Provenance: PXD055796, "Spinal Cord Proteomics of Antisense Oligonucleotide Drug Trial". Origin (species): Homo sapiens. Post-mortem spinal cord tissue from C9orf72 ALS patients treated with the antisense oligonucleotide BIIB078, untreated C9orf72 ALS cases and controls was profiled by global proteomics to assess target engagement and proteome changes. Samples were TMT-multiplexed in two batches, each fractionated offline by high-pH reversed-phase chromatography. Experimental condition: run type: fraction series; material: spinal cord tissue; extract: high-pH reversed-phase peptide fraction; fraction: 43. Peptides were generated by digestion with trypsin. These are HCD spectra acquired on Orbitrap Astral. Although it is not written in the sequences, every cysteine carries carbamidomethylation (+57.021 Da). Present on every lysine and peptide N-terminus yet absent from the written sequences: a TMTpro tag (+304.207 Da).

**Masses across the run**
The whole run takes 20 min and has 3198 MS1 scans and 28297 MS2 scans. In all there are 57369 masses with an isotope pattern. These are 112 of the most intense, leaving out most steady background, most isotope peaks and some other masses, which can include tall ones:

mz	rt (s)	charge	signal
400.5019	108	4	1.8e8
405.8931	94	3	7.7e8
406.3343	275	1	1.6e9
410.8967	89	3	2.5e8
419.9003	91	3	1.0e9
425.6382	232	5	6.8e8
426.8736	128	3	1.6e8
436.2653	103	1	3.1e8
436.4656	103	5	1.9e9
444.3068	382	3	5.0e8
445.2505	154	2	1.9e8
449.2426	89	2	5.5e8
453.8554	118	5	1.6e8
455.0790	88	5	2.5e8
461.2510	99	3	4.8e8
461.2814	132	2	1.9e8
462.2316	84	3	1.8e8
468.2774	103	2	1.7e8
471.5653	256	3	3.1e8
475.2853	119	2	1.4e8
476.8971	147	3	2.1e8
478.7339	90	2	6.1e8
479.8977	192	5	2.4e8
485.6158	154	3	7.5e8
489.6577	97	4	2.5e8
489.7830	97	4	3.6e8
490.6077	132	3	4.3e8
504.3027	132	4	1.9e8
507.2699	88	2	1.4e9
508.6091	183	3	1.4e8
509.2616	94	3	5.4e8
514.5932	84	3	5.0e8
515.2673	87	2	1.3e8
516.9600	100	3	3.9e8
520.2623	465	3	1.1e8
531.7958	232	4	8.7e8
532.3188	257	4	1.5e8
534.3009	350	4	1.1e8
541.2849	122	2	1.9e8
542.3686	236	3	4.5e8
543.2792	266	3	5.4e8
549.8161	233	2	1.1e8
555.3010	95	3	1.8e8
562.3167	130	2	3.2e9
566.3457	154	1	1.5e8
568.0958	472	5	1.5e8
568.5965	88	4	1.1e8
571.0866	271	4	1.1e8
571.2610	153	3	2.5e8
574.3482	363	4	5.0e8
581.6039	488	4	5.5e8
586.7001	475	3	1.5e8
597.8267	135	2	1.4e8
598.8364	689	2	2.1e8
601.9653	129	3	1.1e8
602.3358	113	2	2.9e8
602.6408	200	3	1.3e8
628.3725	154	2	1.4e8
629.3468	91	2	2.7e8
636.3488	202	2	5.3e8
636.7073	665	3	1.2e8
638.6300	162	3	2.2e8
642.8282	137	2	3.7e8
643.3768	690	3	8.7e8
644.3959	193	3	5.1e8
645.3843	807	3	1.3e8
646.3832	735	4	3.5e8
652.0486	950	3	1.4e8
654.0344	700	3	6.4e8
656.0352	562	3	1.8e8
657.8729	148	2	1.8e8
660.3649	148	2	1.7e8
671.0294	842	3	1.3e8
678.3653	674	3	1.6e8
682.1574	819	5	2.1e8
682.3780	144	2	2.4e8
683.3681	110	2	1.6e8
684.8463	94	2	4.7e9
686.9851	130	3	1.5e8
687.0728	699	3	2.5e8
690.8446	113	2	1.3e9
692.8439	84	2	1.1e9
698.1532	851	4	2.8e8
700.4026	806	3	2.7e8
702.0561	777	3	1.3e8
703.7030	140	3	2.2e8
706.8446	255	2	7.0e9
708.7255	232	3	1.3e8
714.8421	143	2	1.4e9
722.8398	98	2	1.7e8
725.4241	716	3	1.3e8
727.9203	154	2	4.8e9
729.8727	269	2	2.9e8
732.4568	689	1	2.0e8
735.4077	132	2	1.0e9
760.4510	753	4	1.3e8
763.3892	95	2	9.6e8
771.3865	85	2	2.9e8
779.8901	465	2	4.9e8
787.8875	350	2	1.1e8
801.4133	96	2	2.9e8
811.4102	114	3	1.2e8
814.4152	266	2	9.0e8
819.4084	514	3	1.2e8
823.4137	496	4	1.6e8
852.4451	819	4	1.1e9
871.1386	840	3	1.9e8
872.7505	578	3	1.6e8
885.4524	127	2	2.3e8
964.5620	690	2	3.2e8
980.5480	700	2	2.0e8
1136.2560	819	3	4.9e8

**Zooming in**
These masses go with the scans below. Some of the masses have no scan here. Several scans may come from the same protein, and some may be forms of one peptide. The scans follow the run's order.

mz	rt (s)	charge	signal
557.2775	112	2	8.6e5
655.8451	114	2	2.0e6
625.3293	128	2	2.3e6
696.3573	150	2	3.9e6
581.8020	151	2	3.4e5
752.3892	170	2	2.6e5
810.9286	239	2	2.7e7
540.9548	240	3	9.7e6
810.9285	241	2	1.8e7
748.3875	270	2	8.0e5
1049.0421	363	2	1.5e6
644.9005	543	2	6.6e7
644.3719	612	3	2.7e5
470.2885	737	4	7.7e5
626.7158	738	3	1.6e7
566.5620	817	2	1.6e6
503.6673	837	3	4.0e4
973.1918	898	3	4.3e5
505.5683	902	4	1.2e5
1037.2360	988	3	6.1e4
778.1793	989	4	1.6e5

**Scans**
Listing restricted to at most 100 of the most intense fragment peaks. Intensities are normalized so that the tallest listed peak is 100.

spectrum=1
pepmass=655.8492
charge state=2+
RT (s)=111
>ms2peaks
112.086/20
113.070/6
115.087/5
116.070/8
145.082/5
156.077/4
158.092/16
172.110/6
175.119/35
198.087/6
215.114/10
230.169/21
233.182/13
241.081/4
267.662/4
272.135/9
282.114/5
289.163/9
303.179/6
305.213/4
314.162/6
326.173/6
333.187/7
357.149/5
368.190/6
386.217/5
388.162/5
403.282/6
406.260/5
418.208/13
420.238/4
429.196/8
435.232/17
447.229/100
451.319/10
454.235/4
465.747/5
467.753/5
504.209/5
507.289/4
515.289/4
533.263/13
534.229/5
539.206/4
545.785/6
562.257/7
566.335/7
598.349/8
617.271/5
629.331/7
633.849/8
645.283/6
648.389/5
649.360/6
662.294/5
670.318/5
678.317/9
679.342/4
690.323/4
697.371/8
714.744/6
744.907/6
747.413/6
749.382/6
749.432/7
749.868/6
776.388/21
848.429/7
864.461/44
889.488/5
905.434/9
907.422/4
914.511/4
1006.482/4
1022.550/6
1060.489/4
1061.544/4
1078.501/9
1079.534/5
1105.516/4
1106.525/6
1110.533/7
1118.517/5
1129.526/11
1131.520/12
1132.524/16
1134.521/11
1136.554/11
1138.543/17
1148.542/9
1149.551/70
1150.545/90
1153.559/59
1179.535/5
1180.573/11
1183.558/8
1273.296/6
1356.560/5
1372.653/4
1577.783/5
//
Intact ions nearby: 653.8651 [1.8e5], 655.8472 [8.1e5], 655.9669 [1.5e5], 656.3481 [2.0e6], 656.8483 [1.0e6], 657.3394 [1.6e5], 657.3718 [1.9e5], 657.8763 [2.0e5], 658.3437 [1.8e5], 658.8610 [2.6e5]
Annotation: 175.119 [y1+], 289.163 [y3+], 447.229 [y5+], 562.257 [y6+], 776.388 [y8+], 905.434 [y9+], 406.260 [b1+], 648.389 [b3+], 749.432 [b4+], 864.461 [b5+], 158.092 [y1-NH3+], 215.114 [y2-NH3+], 272.135 [y3-NH3+], 645.283 [y7-H2O+], 1061.544 [b8-H2O+], 112.086 [imm. R-NH3], 305.213 [whole tag]
Peptide: TELTDASGGR (confident)
Protein: Disco-interacting protein 2 homolog A (DIP2A, Q14689)

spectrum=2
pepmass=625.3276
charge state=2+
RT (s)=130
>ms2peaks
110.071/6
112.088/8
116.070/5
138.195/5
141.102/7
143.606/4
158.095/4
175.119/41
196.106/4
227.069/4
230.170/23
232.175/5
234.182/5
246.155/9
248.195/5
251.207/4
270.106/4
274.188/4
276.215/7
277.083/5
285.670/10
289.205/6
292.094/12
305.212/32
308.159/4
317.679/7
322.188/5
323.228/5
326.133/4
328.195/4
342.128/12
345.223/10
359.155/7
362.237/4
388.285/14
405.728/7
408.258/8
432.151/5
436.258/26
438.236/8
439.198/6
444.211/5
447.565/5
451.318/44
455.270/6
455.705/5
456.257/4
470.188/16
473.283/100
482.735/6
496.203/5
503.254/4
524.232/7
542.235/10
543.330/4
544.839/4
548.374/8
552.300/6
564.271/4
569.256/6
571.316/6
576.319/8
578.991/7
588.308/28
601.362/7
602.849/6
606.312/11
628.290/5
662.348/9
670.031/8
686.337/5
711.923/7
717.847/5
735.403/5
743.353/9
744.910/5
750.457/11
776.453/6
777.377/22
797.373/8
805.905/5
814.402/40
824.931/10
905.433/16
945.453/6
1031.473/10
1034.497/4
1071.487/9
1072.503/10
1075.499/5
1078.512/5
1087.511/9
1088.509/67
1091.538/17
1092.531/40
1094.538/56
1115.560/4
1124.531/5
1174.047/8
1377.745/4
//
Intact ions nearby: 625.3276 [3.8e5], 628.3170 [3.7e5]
Annotation: 175.119 [y1+], 246.155 [y2+], 345.223 [y3+], 473.283 [y4+], 588.308 [y5+], 814.402 [y7+], 436.258 [b1+], 662.348 [b3+], 777.377 [b4+], 905.433 [b5+], 158.095 [y1-NH3+], 328.195 [y3-NH3+], 455.270 [y4-H2O+], 456.257 [y4-NH3+], 797.373 [y7-NH3+], 408.258 [a1+], 342.128 [internal PED], 470.188 [internal PEDQ], 569.256 [internal PEDQV], 112.088 [imm. R-NH3], 305.212 [whole tag]
Peptide: MPEDQVAR (confident)
Protein: Neurofascin (NFASC, O94856)

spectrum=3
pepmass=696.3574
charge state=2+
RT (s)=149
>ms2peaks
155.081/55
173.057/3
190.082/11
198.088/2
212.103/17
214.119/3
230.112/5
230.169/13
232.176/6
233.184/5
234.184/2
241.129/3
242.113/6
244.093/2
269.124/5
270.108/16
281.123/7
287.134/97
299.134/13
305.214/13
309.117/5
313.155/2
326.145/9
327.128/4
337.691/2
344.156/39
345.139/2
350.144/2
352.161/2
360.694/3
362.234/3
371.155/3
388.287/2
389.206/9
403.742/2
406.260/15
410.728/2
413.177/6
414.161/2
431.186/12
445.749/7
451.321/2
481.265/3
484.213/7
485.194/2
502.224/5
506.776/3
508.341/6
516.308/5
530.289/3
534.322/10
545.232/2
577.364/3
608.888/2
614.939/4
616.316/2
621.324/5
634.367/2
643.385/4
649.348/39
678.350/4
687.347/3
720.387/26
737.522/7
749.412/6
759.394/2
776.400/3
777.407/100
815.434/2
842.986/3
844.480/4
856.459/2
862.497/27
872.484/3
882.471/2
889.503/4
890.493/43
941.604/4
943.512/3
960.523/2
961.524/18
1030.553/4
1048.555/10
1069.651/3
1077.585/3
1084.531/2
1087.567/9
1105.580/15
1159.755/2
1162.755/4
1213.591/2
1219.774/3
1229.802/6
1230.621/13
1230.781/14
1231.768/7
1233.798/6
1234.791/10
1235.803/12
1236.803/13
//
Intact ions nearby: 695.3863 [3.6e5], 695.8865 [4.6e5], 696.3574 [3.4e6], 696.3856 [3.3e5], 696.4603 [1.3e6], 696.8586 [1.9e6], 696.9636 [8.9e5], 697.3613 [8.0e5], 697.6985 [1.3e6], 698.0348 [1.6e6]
Annotation: 190.082 [y2+], 287.134 [y3+], 344.156 [y4+], 431.186 [y5+], 502.224 [y6+], 406.260 [b1+], 534.322 [b2+], 649.348 [b3+], 720.387 [b4+], 777.407 [b5+], 890.493 [b6+], 961.524 [b7+], 1048.555 [b8+], 1105.580 [b9+], 173.057 [y2-NH3+], 269.124 [y3-H2O+], 270.108 [y3-NH3+], 326.145 [y4-H2O+], 327.128 [y4-NH3+], 413.177 [y5-H2O+], 414.161 [y5-NH3+], 484.213 [y6-H2O+], 485.194 [y6-NH3+], 516.308 [b2-H2O+], 759.394 [b5-H2O+], 872.484 [b6-H2O+], 943.512 [b7-H2O+], 1030.553 [b8-H2O+], 1087.567 [b9-H2O+], 749.412 [a5+], 862.497 [a6+], 1077.585 [a9+], 687.347 [prec-H2O++], 155.081 [internal GP], 212.103 [internal GPG], 242.113 [internal SGP], 244.093 [internal QD], 299.134 [internal SGPG], 305.214 [whole tag]
Peptide: TQDAGIASGPGN (confident)
Protein: Vesicle-associated membrane protein 5 (VAMP5, O95183)

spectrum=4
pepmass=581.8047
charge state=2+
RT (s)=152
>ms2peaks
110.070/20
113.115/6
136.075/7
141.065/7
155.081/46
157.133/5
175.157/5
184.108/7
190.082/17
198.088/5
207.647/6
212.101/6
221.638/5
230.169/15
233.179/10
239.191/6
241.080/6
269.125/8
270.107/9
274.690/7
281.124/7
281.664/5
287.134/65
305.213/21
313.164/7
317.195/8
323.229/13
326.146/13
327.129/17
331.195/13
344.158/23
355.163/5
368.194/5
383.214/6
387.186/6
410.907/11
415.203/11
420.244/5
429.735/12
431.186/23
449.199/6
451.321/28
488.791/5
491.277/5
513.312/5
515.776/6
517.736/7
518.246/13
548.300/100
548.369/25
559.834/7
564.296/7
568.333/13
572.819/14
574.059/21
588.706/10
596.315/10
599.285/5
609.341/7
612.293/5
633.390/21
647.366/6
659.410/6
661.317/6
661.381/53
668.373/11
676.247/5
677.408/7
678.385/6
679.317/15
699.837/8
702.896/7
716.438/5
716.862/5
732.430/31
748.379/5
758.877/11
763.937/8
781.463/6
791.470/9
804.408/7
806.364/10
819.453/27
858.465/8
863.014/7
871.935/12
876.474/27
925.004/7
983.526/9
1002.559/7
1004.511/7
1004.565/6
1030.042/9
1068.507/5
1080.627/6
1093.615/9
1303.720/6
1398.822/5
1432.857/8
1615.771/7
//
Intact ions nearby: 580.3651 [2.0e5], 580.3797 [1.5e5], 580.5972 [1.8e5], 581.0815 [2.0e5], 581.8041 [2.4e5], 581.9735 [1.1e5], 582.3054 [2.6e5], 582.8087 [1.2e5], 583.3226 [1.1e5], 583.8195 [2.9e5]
Relative to scan 3, this peptide measures about 229.11 Da lighter. The two peak together, so the shorter may have broken off the longer in the ion source. The peaks in common include scan 3's y2+, y3+, y4+ and y5+. Moved by the same mass: that scan's b3+ to 420.244 (b1+ here), b4+ to 491.277 (b2+ here), b5+ to 548.300 (b3+ here), b6+ to 661.381 (b4+ here), b7+ to 732.430 (b5+ here).
Annotation: 190.082 [y2+], 287.134 [y3+], 344.158 [y4+], 431.186 [y5+], 420.244 [b1+], 491.277 [b2+], 548.300 [b3+], 661.381 [b4+], 732.430 [b5+], 819.453 [b6+], 876.474 [b7+], 269.125 [y3-H2O+], 270.107 [y3-NH3+], 326.146 [y4-H2O+], 327.129 [y4-NH3+], 858.465 [b7-H2O+], 633.390 [a4+], 212.101 [internal GPG], 305.213 [whole tag]
Peptide: DAGIASGPGN (confident)
Protein: Vesicle-associated membrane protein 5 (VAMP5, O95183)

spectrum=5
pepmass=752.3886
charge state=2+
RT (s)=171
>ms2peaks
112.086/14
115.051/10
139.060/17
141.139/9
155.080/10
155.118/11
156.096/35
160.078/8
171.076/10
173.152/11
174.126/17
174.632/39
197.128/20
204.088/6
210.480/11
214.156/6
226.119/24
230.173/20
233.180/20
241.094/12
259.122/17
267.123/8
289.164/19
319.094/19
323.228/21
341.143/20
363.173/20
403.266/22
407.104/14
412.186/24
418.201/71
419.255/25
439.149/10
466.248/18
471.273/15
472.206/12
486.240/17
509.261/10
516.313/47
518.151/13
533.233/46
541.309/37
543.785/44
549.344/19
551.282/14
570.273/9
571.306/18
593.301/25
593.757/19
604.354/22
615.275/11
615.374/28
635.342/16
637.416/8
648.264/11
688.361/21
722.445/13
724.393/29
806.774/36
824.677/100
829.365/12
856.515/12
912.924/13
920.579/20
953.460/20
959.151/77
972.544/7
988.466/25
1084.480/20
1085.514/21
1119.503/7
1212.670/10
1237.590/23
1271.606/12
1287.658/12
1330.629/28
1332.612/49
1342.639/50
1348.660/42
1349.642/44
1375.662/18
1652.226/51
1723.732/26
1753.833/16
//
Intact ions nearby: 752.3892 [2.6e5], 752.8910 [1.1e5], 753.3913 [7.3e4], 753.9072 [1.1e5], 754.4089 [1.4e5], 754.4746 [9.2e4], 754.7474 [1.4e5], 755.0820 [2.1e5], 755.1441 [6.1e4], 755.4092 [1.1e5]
Annotation: 289.164 [y3+], 418.201 [y4+], 533.233 [y5+], 267.123 [y5++], 648.264 [y6+], 988.466 [y9+], 1085.514 [y10+], 419.255 [b1+], 516.313 [b2+], 615.374 [b3+], 856.515 [b5+], 112.086 [imm. R-NH3]
Peptide: NPVQLDDEGGR (confident)
Protein: Inositol 1,4,5-trisphosphate-gated calcium channel ITPR2 (ITPR2, Q14571)

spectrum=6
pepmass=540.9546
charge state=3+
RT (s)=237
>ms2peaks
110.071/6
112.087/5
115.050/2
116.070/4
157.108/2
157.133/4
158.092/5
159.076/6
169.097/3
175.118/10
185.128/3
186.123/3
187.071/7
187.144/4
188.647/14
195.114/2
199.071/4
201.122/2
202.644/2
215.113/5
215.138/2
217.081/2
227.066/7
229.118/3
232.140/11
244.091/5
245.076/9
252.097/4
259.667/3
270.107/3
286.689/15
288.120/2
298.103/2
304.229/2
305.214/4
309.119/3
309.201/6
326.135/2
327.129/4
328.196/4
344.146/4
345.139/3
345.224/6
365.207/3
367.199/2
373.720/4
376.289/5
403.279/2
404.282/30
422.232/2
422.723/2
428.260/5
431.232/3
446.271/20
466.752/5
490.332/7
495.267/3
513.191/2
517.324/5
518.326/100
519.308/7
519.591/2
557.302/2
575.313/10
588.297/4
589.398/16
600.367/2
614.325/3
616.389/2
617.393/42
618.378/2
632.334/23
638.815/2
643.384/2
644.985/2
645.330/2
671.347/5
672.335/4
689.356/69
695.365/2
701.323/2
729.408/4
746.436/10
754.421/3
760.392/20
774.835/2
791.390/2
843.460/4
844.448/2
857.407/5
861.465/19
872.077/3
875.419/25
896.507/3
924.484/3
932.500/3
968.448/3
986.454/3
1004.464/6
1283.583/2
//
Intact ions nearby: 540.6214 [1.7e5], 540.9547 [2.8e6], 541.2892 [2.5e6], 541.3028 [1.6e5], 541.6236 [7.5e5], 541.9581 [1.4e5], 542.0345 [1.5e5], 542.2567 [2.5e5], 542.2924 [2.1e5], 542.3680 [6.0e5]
Annotation: 175.118 [y1+], 232.140 [y2+], 345.224 [y3+], 446.271 [y4+], 575.313 [y5+], 632.334 [y6+], 689.356 [y7+], 760.392 [y8+], 875.419 [y9+], 1004.464 [y10+], 404.282 [b1+], 518.326 [b2+], 617.393 [b3+], 746.436 [b4+], 861.465 [b5+], 932.500 [b6+], 157.108 [y1-H2O+], 158.092 [y1-NH3+], 215.113 [y2-NH3+], 328.196 [y3-NH3+], 428.260 [y4-H2O+], 557.302 [y5-H2O+], 614.325 [y6-H2O+], 671.347 [y7-H2O+], 672.335 [y7-NH3+], 857.407 [y9-H2O+], 986.454 [y10-H2O+], 600.367 [b3-NH3+], 729.408 [b4-NH3+], 376.289 [a1+], 490.332 [a2+], 589.398 [a3+], 115.050 [internal GG], 159.076 [internal DA-CO], 187.071 [internal DA], 187.144 [internal TL-CO], 201.122 [internal VE-CO], 215.138 [internal TL], 217.081 [internal ED-CO], 227.066 [internal ED-H2O], 229.118 [internal VE], 244.091 [internal DAG], 245.076 [internal ED], 270.107 [internal GET-H2O], 288.120 [internal GET], 326.135 [internal VED-H2O], 344.146 [internal VED], 345.139 [internal GGET], 112.087 [imm. R-NH3], 305.214 [whole tag]
Peptide: VNVEDAGGETLGR (confident)
Protein: Hemoglobin subunit gamma-2 (HBG2, P69892) (or a close relative)

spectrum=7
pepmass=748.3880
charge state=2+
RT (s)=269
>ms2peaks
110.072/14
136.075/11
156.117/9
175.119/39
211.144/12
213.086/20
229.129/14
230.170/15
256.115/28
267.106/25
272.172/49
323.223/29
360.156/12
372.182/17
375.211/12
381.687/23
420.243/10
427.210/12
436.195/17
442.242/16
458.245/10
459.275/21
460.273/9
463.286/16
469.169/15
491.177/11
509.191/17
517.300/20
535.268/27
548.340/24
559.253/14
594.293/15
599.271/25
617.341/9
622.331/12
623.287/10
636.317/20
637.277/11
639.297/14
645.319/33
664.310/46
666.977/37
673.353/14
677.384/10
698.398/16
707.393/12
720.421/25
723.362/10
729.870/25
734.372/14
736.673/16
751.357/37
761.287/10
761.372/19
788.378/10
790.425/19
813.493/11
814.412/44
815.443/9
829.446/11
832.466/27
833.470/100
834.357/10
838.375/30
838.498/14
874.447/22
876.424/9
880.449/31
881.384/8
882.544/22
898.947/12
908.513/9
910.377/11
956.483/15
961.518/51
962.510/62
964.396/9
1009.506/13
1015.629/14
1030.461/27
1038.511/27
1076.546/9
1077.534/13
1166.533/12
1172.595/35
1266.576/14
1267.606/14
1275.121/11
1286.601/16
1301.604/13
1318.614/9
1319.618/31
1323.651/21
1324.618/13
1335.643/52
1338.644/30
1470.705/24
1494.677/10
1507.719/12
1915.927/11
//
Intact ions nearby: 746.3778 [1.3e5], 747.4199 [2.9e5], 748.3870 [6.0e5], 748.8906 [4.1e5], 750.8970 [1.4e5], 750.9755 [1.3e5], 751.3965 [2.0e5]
Annotation: 175.119 [y1+], 459.275 [y4+], 622.331 [y5+], 832.466 [y7+], 961.518 [y8+], 1076.546 [y9+], 420.243 [b1+], 535.268 [b2+], 664.310 [b3+], 761.372 [b4+], 874.447 [b5+], 442.242 [y4-NH3+], 815.443 [y7-NH3+], 636.317 [a3+], 136.075 [imm. Y]
Peptide: DDEPLYIGNR (confident)
Protein: Neurofascin (NFASC, O94856)

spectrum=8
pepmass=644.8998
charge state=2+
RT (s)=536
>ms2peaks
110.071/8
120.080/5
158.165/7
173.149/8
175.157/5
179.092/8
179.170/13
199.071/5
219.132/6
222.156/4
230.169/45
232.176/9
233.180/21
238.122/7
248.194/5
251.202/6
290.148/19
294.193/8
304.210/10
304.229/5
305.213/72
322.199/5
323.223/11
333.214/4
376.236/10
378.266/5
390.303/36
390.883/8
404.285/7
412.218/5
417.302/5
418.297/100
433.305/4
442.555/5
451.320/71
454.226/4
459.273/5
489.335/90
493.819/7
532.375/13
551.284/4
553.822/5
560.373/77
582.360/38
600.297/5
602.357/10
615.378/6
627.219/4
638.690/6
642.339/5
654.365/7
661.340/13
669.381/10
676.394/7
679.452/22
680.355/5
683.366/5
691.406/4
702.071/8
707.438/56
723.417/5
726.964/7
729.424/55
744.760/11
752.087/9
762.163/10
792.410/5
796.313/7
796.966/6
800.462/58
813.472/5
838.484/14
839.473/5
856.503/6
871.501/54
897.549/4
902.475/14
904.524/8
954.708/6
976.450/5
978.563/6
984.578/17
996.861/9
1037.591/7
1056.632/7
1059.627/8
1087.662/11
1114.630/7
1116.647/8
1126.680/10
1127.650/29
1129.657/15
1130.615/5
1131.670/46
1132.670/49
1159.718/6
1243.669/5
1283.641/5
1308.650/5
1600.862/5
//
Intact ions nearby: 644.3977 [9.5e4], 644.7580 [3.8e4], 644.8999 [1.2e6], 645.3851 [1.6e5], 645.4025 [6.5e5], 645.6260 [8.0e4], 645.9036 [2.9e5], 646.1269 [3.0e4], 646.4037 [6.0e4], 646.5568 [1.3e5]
Annotation: none
Peptide: no peptide assigned

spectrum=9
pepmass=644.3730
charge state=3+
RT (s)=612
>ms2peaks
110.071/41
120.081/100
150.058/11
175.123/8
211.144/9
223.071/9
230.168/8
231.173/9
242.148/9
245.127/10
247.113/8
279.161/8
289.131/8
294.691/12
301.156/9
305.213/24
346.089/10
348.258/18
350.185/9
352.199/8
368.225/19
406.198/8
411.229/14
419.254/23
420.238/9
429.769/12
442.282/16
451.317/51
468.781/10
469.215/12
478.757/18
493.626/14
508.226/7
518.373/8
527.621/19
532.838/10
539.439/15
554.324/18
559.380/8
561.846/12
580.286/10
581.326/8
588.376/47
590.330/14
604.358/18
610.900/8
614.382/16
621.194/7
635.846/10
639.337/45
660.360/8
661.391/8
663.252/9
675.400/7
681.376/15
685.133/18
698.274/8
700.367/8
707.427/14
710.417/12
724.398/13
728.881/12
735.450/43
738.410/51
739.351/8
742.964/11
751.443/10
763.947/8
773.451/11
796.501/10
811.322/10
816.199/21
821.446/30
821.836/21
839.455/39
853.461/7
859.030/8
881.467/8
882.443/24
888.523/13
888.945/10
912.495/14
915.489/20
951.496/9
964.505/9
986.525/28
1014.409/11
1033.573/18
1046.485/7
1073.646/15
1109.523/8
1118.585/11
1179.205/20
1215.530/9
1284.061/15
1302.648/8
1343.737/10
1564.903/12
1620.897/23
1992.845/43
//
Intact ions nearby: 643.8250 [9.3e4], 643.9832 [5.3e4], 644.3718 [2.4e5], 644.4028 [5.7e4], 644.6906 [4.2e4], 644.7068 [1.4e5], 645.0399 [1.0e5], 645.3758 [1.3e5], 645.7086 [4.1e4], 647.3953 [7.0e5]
Annotation: 451.317 [y1+], 588.376 [y2+], 294.691 [y2++], 735.450 [y3+], 368.225 [y3++], 675.400 [y9++], 419.254 [b1+], 639.337 [b3+], 738.410 [b4+], 839.455 [b5+], 986.525 [b6+], 1343.737 [b9+], 821.446 [b5-H2O+], 554.324 [a2+], 710.417 [a4+], 110.071 [imm. H], 120.081 [imm. F], 305.213 [whole tag]
Peptide: NYGVTFPIFHK (confident)
Protein: Probable glutathione peroxidase 8 (GPX8, Q8TED1)

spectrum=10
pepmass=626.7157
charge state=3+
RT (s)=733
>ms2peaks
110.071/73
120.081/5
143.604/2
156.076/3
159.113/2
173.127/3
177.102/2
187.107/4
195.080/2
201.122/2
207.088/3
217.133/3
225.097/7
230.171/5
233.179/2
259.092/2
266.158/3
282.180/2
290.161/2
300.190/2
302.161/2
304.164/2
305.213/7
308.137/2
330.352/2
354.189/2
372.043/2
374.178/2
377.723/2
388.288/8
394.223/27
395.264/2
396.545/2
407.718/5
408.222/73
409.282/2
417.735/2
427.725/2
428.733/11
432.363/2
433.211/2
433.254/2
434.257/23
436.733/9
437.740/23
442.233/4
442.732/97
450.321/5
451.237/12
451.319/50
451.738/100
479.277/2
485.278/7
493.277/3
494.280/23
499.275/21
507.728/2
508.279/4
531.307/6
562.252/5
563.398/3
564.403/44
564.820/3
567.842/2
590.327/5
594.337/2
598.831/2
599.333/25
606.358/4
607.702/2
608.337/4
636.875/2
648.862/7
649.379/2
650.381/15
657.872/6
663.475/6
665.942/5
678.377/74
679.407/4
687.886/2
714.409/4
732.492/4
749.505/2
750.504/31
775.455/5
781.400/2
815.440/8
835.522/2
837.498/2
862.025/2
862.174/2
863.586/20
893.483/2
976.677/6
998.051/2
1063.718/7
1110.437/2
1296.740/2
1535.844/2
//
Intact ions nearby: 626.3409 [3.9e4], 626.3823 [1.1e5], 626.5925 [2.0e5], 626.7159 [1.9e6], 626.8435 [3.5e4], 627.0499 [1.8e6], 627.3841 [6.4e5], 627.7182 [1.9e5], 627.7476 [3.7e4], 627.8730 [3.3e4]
Annotation: 451.319 [y1+], 564.403 [y2+], 663.475 [y3+], 750.504 [y4+], 863.586 [y5+], 976.677 [y6+], 434.257 [b1+], 531.307 [b2+], 678.377 [b3+], 815.440 [b4+], 408.222 [b4++], 451.738 [b5++], 508.279 [b6++], 564.820 [b7++], 608.337 [b8++], 657.872 [b9++], 714.409 [b10++], 732.492 [y4-H2O+], 442.732 [b5-H2O++], 499.275 [b6-H2O++], 599.333 [b8-H2O++], 648.862 [b9-H2O++], 650.381 [a3+], 159.113 [internal SV-CO], 173.127 [internal SI-CO], 187.107 [internal SV], 201.122 [internal SI], 207.088 [internal HS-H2O], 225.097 [internal HS], 282.180 [internal LSV-H2O], 300.190 [internal LSV], 110.071 [imm. H], 120.081 [imm. F], 305.213 [whole tag]
Peptide: EPFHSILSVLK (confident)
Protein: NAD(P)H-hydrate epimerase (NAXE, Q8NCW5)

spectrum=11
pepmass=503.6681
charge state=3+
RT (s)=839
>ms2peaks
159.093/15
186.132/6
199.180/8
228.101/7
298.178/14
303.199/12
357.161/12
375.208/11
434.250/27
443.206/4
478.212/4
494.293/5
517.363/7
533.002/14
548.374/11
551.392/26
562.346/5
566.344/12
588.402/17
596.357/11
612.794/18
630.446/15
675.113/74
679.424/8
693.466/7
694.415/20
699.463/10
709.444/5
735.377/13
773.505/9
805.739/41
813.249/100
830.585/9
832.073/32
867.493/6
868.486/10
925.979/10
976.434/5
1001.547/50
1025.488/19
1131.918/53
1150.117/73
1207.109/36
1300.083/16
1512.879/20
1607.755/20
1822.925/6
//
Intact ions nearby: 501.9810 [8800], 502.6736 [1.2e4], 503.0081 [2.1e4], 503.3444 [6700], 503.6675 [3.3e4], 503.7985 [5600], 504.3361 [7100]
Annotation: none
Peptide: unassigned

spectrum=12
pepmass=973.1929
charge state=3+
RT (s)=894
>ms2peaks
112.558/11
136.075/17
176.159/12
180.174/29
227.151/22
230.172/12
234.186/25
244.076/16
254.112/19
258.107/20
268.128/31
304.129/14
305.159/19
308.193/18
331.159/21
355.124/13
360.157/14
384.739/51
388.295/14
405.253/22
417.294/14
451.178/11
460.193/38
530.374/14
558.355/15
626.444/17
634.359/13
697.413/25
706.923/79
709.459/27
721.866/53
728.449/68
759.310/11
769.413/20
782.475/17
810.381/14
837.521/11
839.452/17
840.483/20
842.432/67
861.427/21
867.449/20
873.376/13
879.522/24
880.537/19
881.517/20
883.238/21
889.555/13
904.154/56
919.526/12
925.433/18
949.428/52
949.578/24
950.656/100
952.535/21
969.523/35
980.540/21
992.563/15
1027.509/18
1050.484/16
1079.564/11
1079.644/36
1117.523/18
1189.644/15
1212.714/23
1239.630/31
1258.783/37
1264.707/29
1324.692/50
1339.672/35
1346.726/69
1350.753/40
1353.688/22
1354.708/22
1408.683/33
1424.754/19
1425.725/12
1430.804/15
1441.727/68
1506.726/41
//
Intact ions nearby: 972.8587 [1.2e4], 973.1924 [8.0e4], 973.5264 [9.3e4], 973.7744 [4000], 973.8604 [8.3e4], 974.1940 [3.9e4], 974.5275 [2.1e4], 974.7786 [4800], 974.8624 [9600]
Annotation: 873.376 [y6+], 1408.683 [y11+], 969.523 [y13++], 867.449 [b5+], 980.540 [b6+], 706.923 [b7++], 1079.644 [b14++], 305.159 [y2-NH3+], 1441.727 [y12-CH4SO+], 136.075 [imm. Y]
Peptide: LDGNYLKPPIPLDLMM[+15.9949]CFR (possible); or LDGNYLKPPIPLDLM[+15.9949]MCFR (possible)
Protein: Prolargin (PRELP, P51888)

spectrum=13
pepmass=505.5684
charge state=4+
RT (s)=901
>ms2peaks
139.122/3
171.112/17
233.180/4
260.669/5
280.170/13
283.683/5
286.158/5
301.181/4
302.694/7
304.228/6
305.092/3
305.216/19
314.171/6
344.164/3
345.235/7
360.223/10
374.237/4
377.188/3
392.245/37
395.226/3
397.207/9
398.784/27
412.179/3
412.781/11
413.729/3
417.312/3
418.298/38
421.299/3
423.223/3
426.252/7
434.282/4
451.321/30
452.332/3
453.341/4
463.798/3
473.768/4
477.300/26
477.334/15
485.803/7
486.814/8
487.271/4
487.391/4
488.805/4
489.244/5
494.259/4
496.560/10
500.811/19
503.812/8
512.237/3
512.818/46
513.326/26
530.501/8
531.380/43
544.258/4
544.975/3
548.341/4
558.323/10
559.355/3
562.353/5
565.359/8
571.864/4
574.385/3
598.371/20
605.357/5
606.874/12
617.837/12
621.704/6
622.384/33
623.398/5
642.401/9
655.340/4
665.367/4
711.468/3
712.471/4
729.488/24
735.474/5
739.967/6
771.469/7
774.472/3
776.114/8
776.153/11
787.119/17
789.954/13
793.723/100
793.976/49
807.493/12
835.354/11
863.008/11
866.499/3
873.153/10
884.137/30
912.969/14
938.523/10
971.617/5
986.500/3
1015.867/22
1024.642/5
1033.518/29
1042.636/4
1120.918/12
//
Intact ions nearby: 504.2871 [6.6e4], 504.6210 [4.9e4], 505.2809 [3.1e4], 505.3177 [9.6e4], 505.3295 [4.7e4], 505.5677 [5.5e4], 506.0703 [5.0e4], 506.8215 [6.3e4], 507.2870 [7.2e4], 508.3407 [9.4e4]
Annotation: 451.321 [y1+], 565.359 [y2+], 622.384 [y3+], 735.474 [y4+], 488.805 [y7++], 418.298 [b1+], 531.380 [b2+], 729.488 [b4+], 971.617 [b6+], 1042.636 [b7+], 548.341 [y2-NH3+], 605.357 [y3-NH3+], 711.468 [b4-H2O+], 1024.642 [b7-H2O+], 500.811 [prec-H2O++++], 314.171 [internal LEA], 305.216 [whole tag], 712.471 [b4-H2O+ isotope]
Peptide: ILPTLEAVAALGNK at M+1 (confident)
Protein: Interleukin enhancer-binding factor 2 (ILF2, Q12905)

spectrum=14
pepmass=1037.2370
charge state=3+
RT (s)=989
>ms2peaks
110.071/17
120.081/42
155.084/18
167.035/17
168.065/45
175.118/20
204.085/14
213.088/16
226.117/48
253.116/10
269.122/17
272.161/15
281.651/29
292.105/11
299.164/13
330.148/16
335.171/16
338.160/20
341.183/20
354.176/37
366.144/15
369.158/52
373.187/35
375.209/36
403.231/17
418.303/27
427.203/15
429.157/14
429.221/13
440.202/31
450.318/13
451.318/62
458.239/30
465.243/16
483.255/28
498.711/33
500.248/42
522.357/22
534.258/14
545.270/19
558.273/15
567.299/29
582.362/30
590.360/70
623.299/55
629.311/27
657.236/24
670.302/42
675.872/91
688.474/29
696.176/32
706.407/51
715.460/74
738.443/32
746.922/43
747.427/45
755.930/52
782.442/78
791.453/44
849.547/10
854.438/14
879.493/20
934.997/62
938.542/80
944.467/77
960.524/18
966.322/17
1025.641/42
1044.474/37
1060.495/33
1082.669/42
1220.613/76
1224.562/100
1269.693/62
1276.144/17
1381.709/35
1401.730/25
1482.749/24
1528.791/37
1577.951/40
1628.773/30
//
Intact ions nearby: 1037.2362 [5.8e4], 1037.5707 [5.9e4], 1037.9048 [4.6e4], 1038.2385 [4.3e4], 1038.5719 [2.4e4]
Annotation: 451.318 [y1+], 522.357 [y2+], 738.443 [y4+], 938.542 [y6+], 1528.791 [y11+], 418.303 [b1+], 715.460 [b4+], 1025.641 [b8+], 1082.669 [b9+]
Peptide: ITPVPGGVGPMTVAMLMQSTVESAK (probable)
Protein: C-1-tetrahydrofolate synthase, cytoplasmic (MTHFD1, P11586)

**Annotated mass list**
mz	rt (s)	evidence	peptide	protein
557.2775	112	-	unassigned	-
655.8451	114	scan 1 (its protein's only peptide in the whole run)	TELTDASGGR	DIP2A (rests on one peptide)
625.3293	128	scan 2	MPEDQVAR	NFASC
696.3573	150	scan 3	TQDAGIASGPGN	VAMP5
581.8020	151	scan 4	DAGIASGPGN	VAMP5
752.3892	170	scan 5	NPVQLDDEGGR	ITPR2
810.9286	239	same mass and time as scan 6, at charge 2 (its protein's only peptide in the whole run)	VNVEDAGGETLGR	HBG2 (or a close relative) (rests on one peptide)
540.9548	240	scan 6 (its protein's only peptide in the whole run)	VNVEDAGGETLGR	HBG2 (or a close relative) (rests on one peptide)
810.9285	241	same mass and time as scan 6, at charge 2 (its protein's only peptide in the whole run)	VNVEDAGGETLGR	HBG2 (or a close relative) (rests on one peptide)
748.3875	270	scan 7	DDEPLYIGNR	NFASC
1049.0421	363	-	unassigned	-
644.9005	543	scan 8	unassigned	-
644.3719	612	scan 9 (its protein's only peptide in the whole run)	NYGVTFPIFHK	GPX8 (rests on one peptide)
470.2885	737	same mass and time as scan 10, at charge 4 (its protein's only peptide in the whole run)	EPFHSILSVLK	NAXE (rests on one peptide)
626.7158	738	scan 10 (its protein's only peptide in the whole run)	EPFHSILSVLK	NAXE (rests on one peptide)
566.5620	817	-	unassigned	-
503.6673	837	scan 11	unassigned	-
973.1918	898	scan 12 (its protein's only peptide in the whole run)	LDGNYLKPPIPLDLMM[+15.9949]CFR (site uncertain)	PRELP (rests on one peptide)
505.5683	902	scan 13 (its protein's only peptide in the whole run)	ILPTLEAVAALGNK at M+1	ILF2 (rests on one peptide)
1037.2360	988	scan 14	ITPVPGGVGPMTVAMLMQSTVESAK	MTHFD1
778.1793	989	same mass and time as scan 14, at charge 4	ITPVPGGVGPMTVAMLMQSTVESAK	MTHFD1

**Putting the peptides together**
- Scans 2 and 7: 2 peptides of Neurofascin (NFASC, O94856). These scans cover residues 527-534 and 560-569 of its 1347 residues.
- Scans 3 and 4: 2 peptides of Vesicle-associated membrane protein 5 (VAMP5, O95183). These scans cover residues 105-116 of its 116 residues.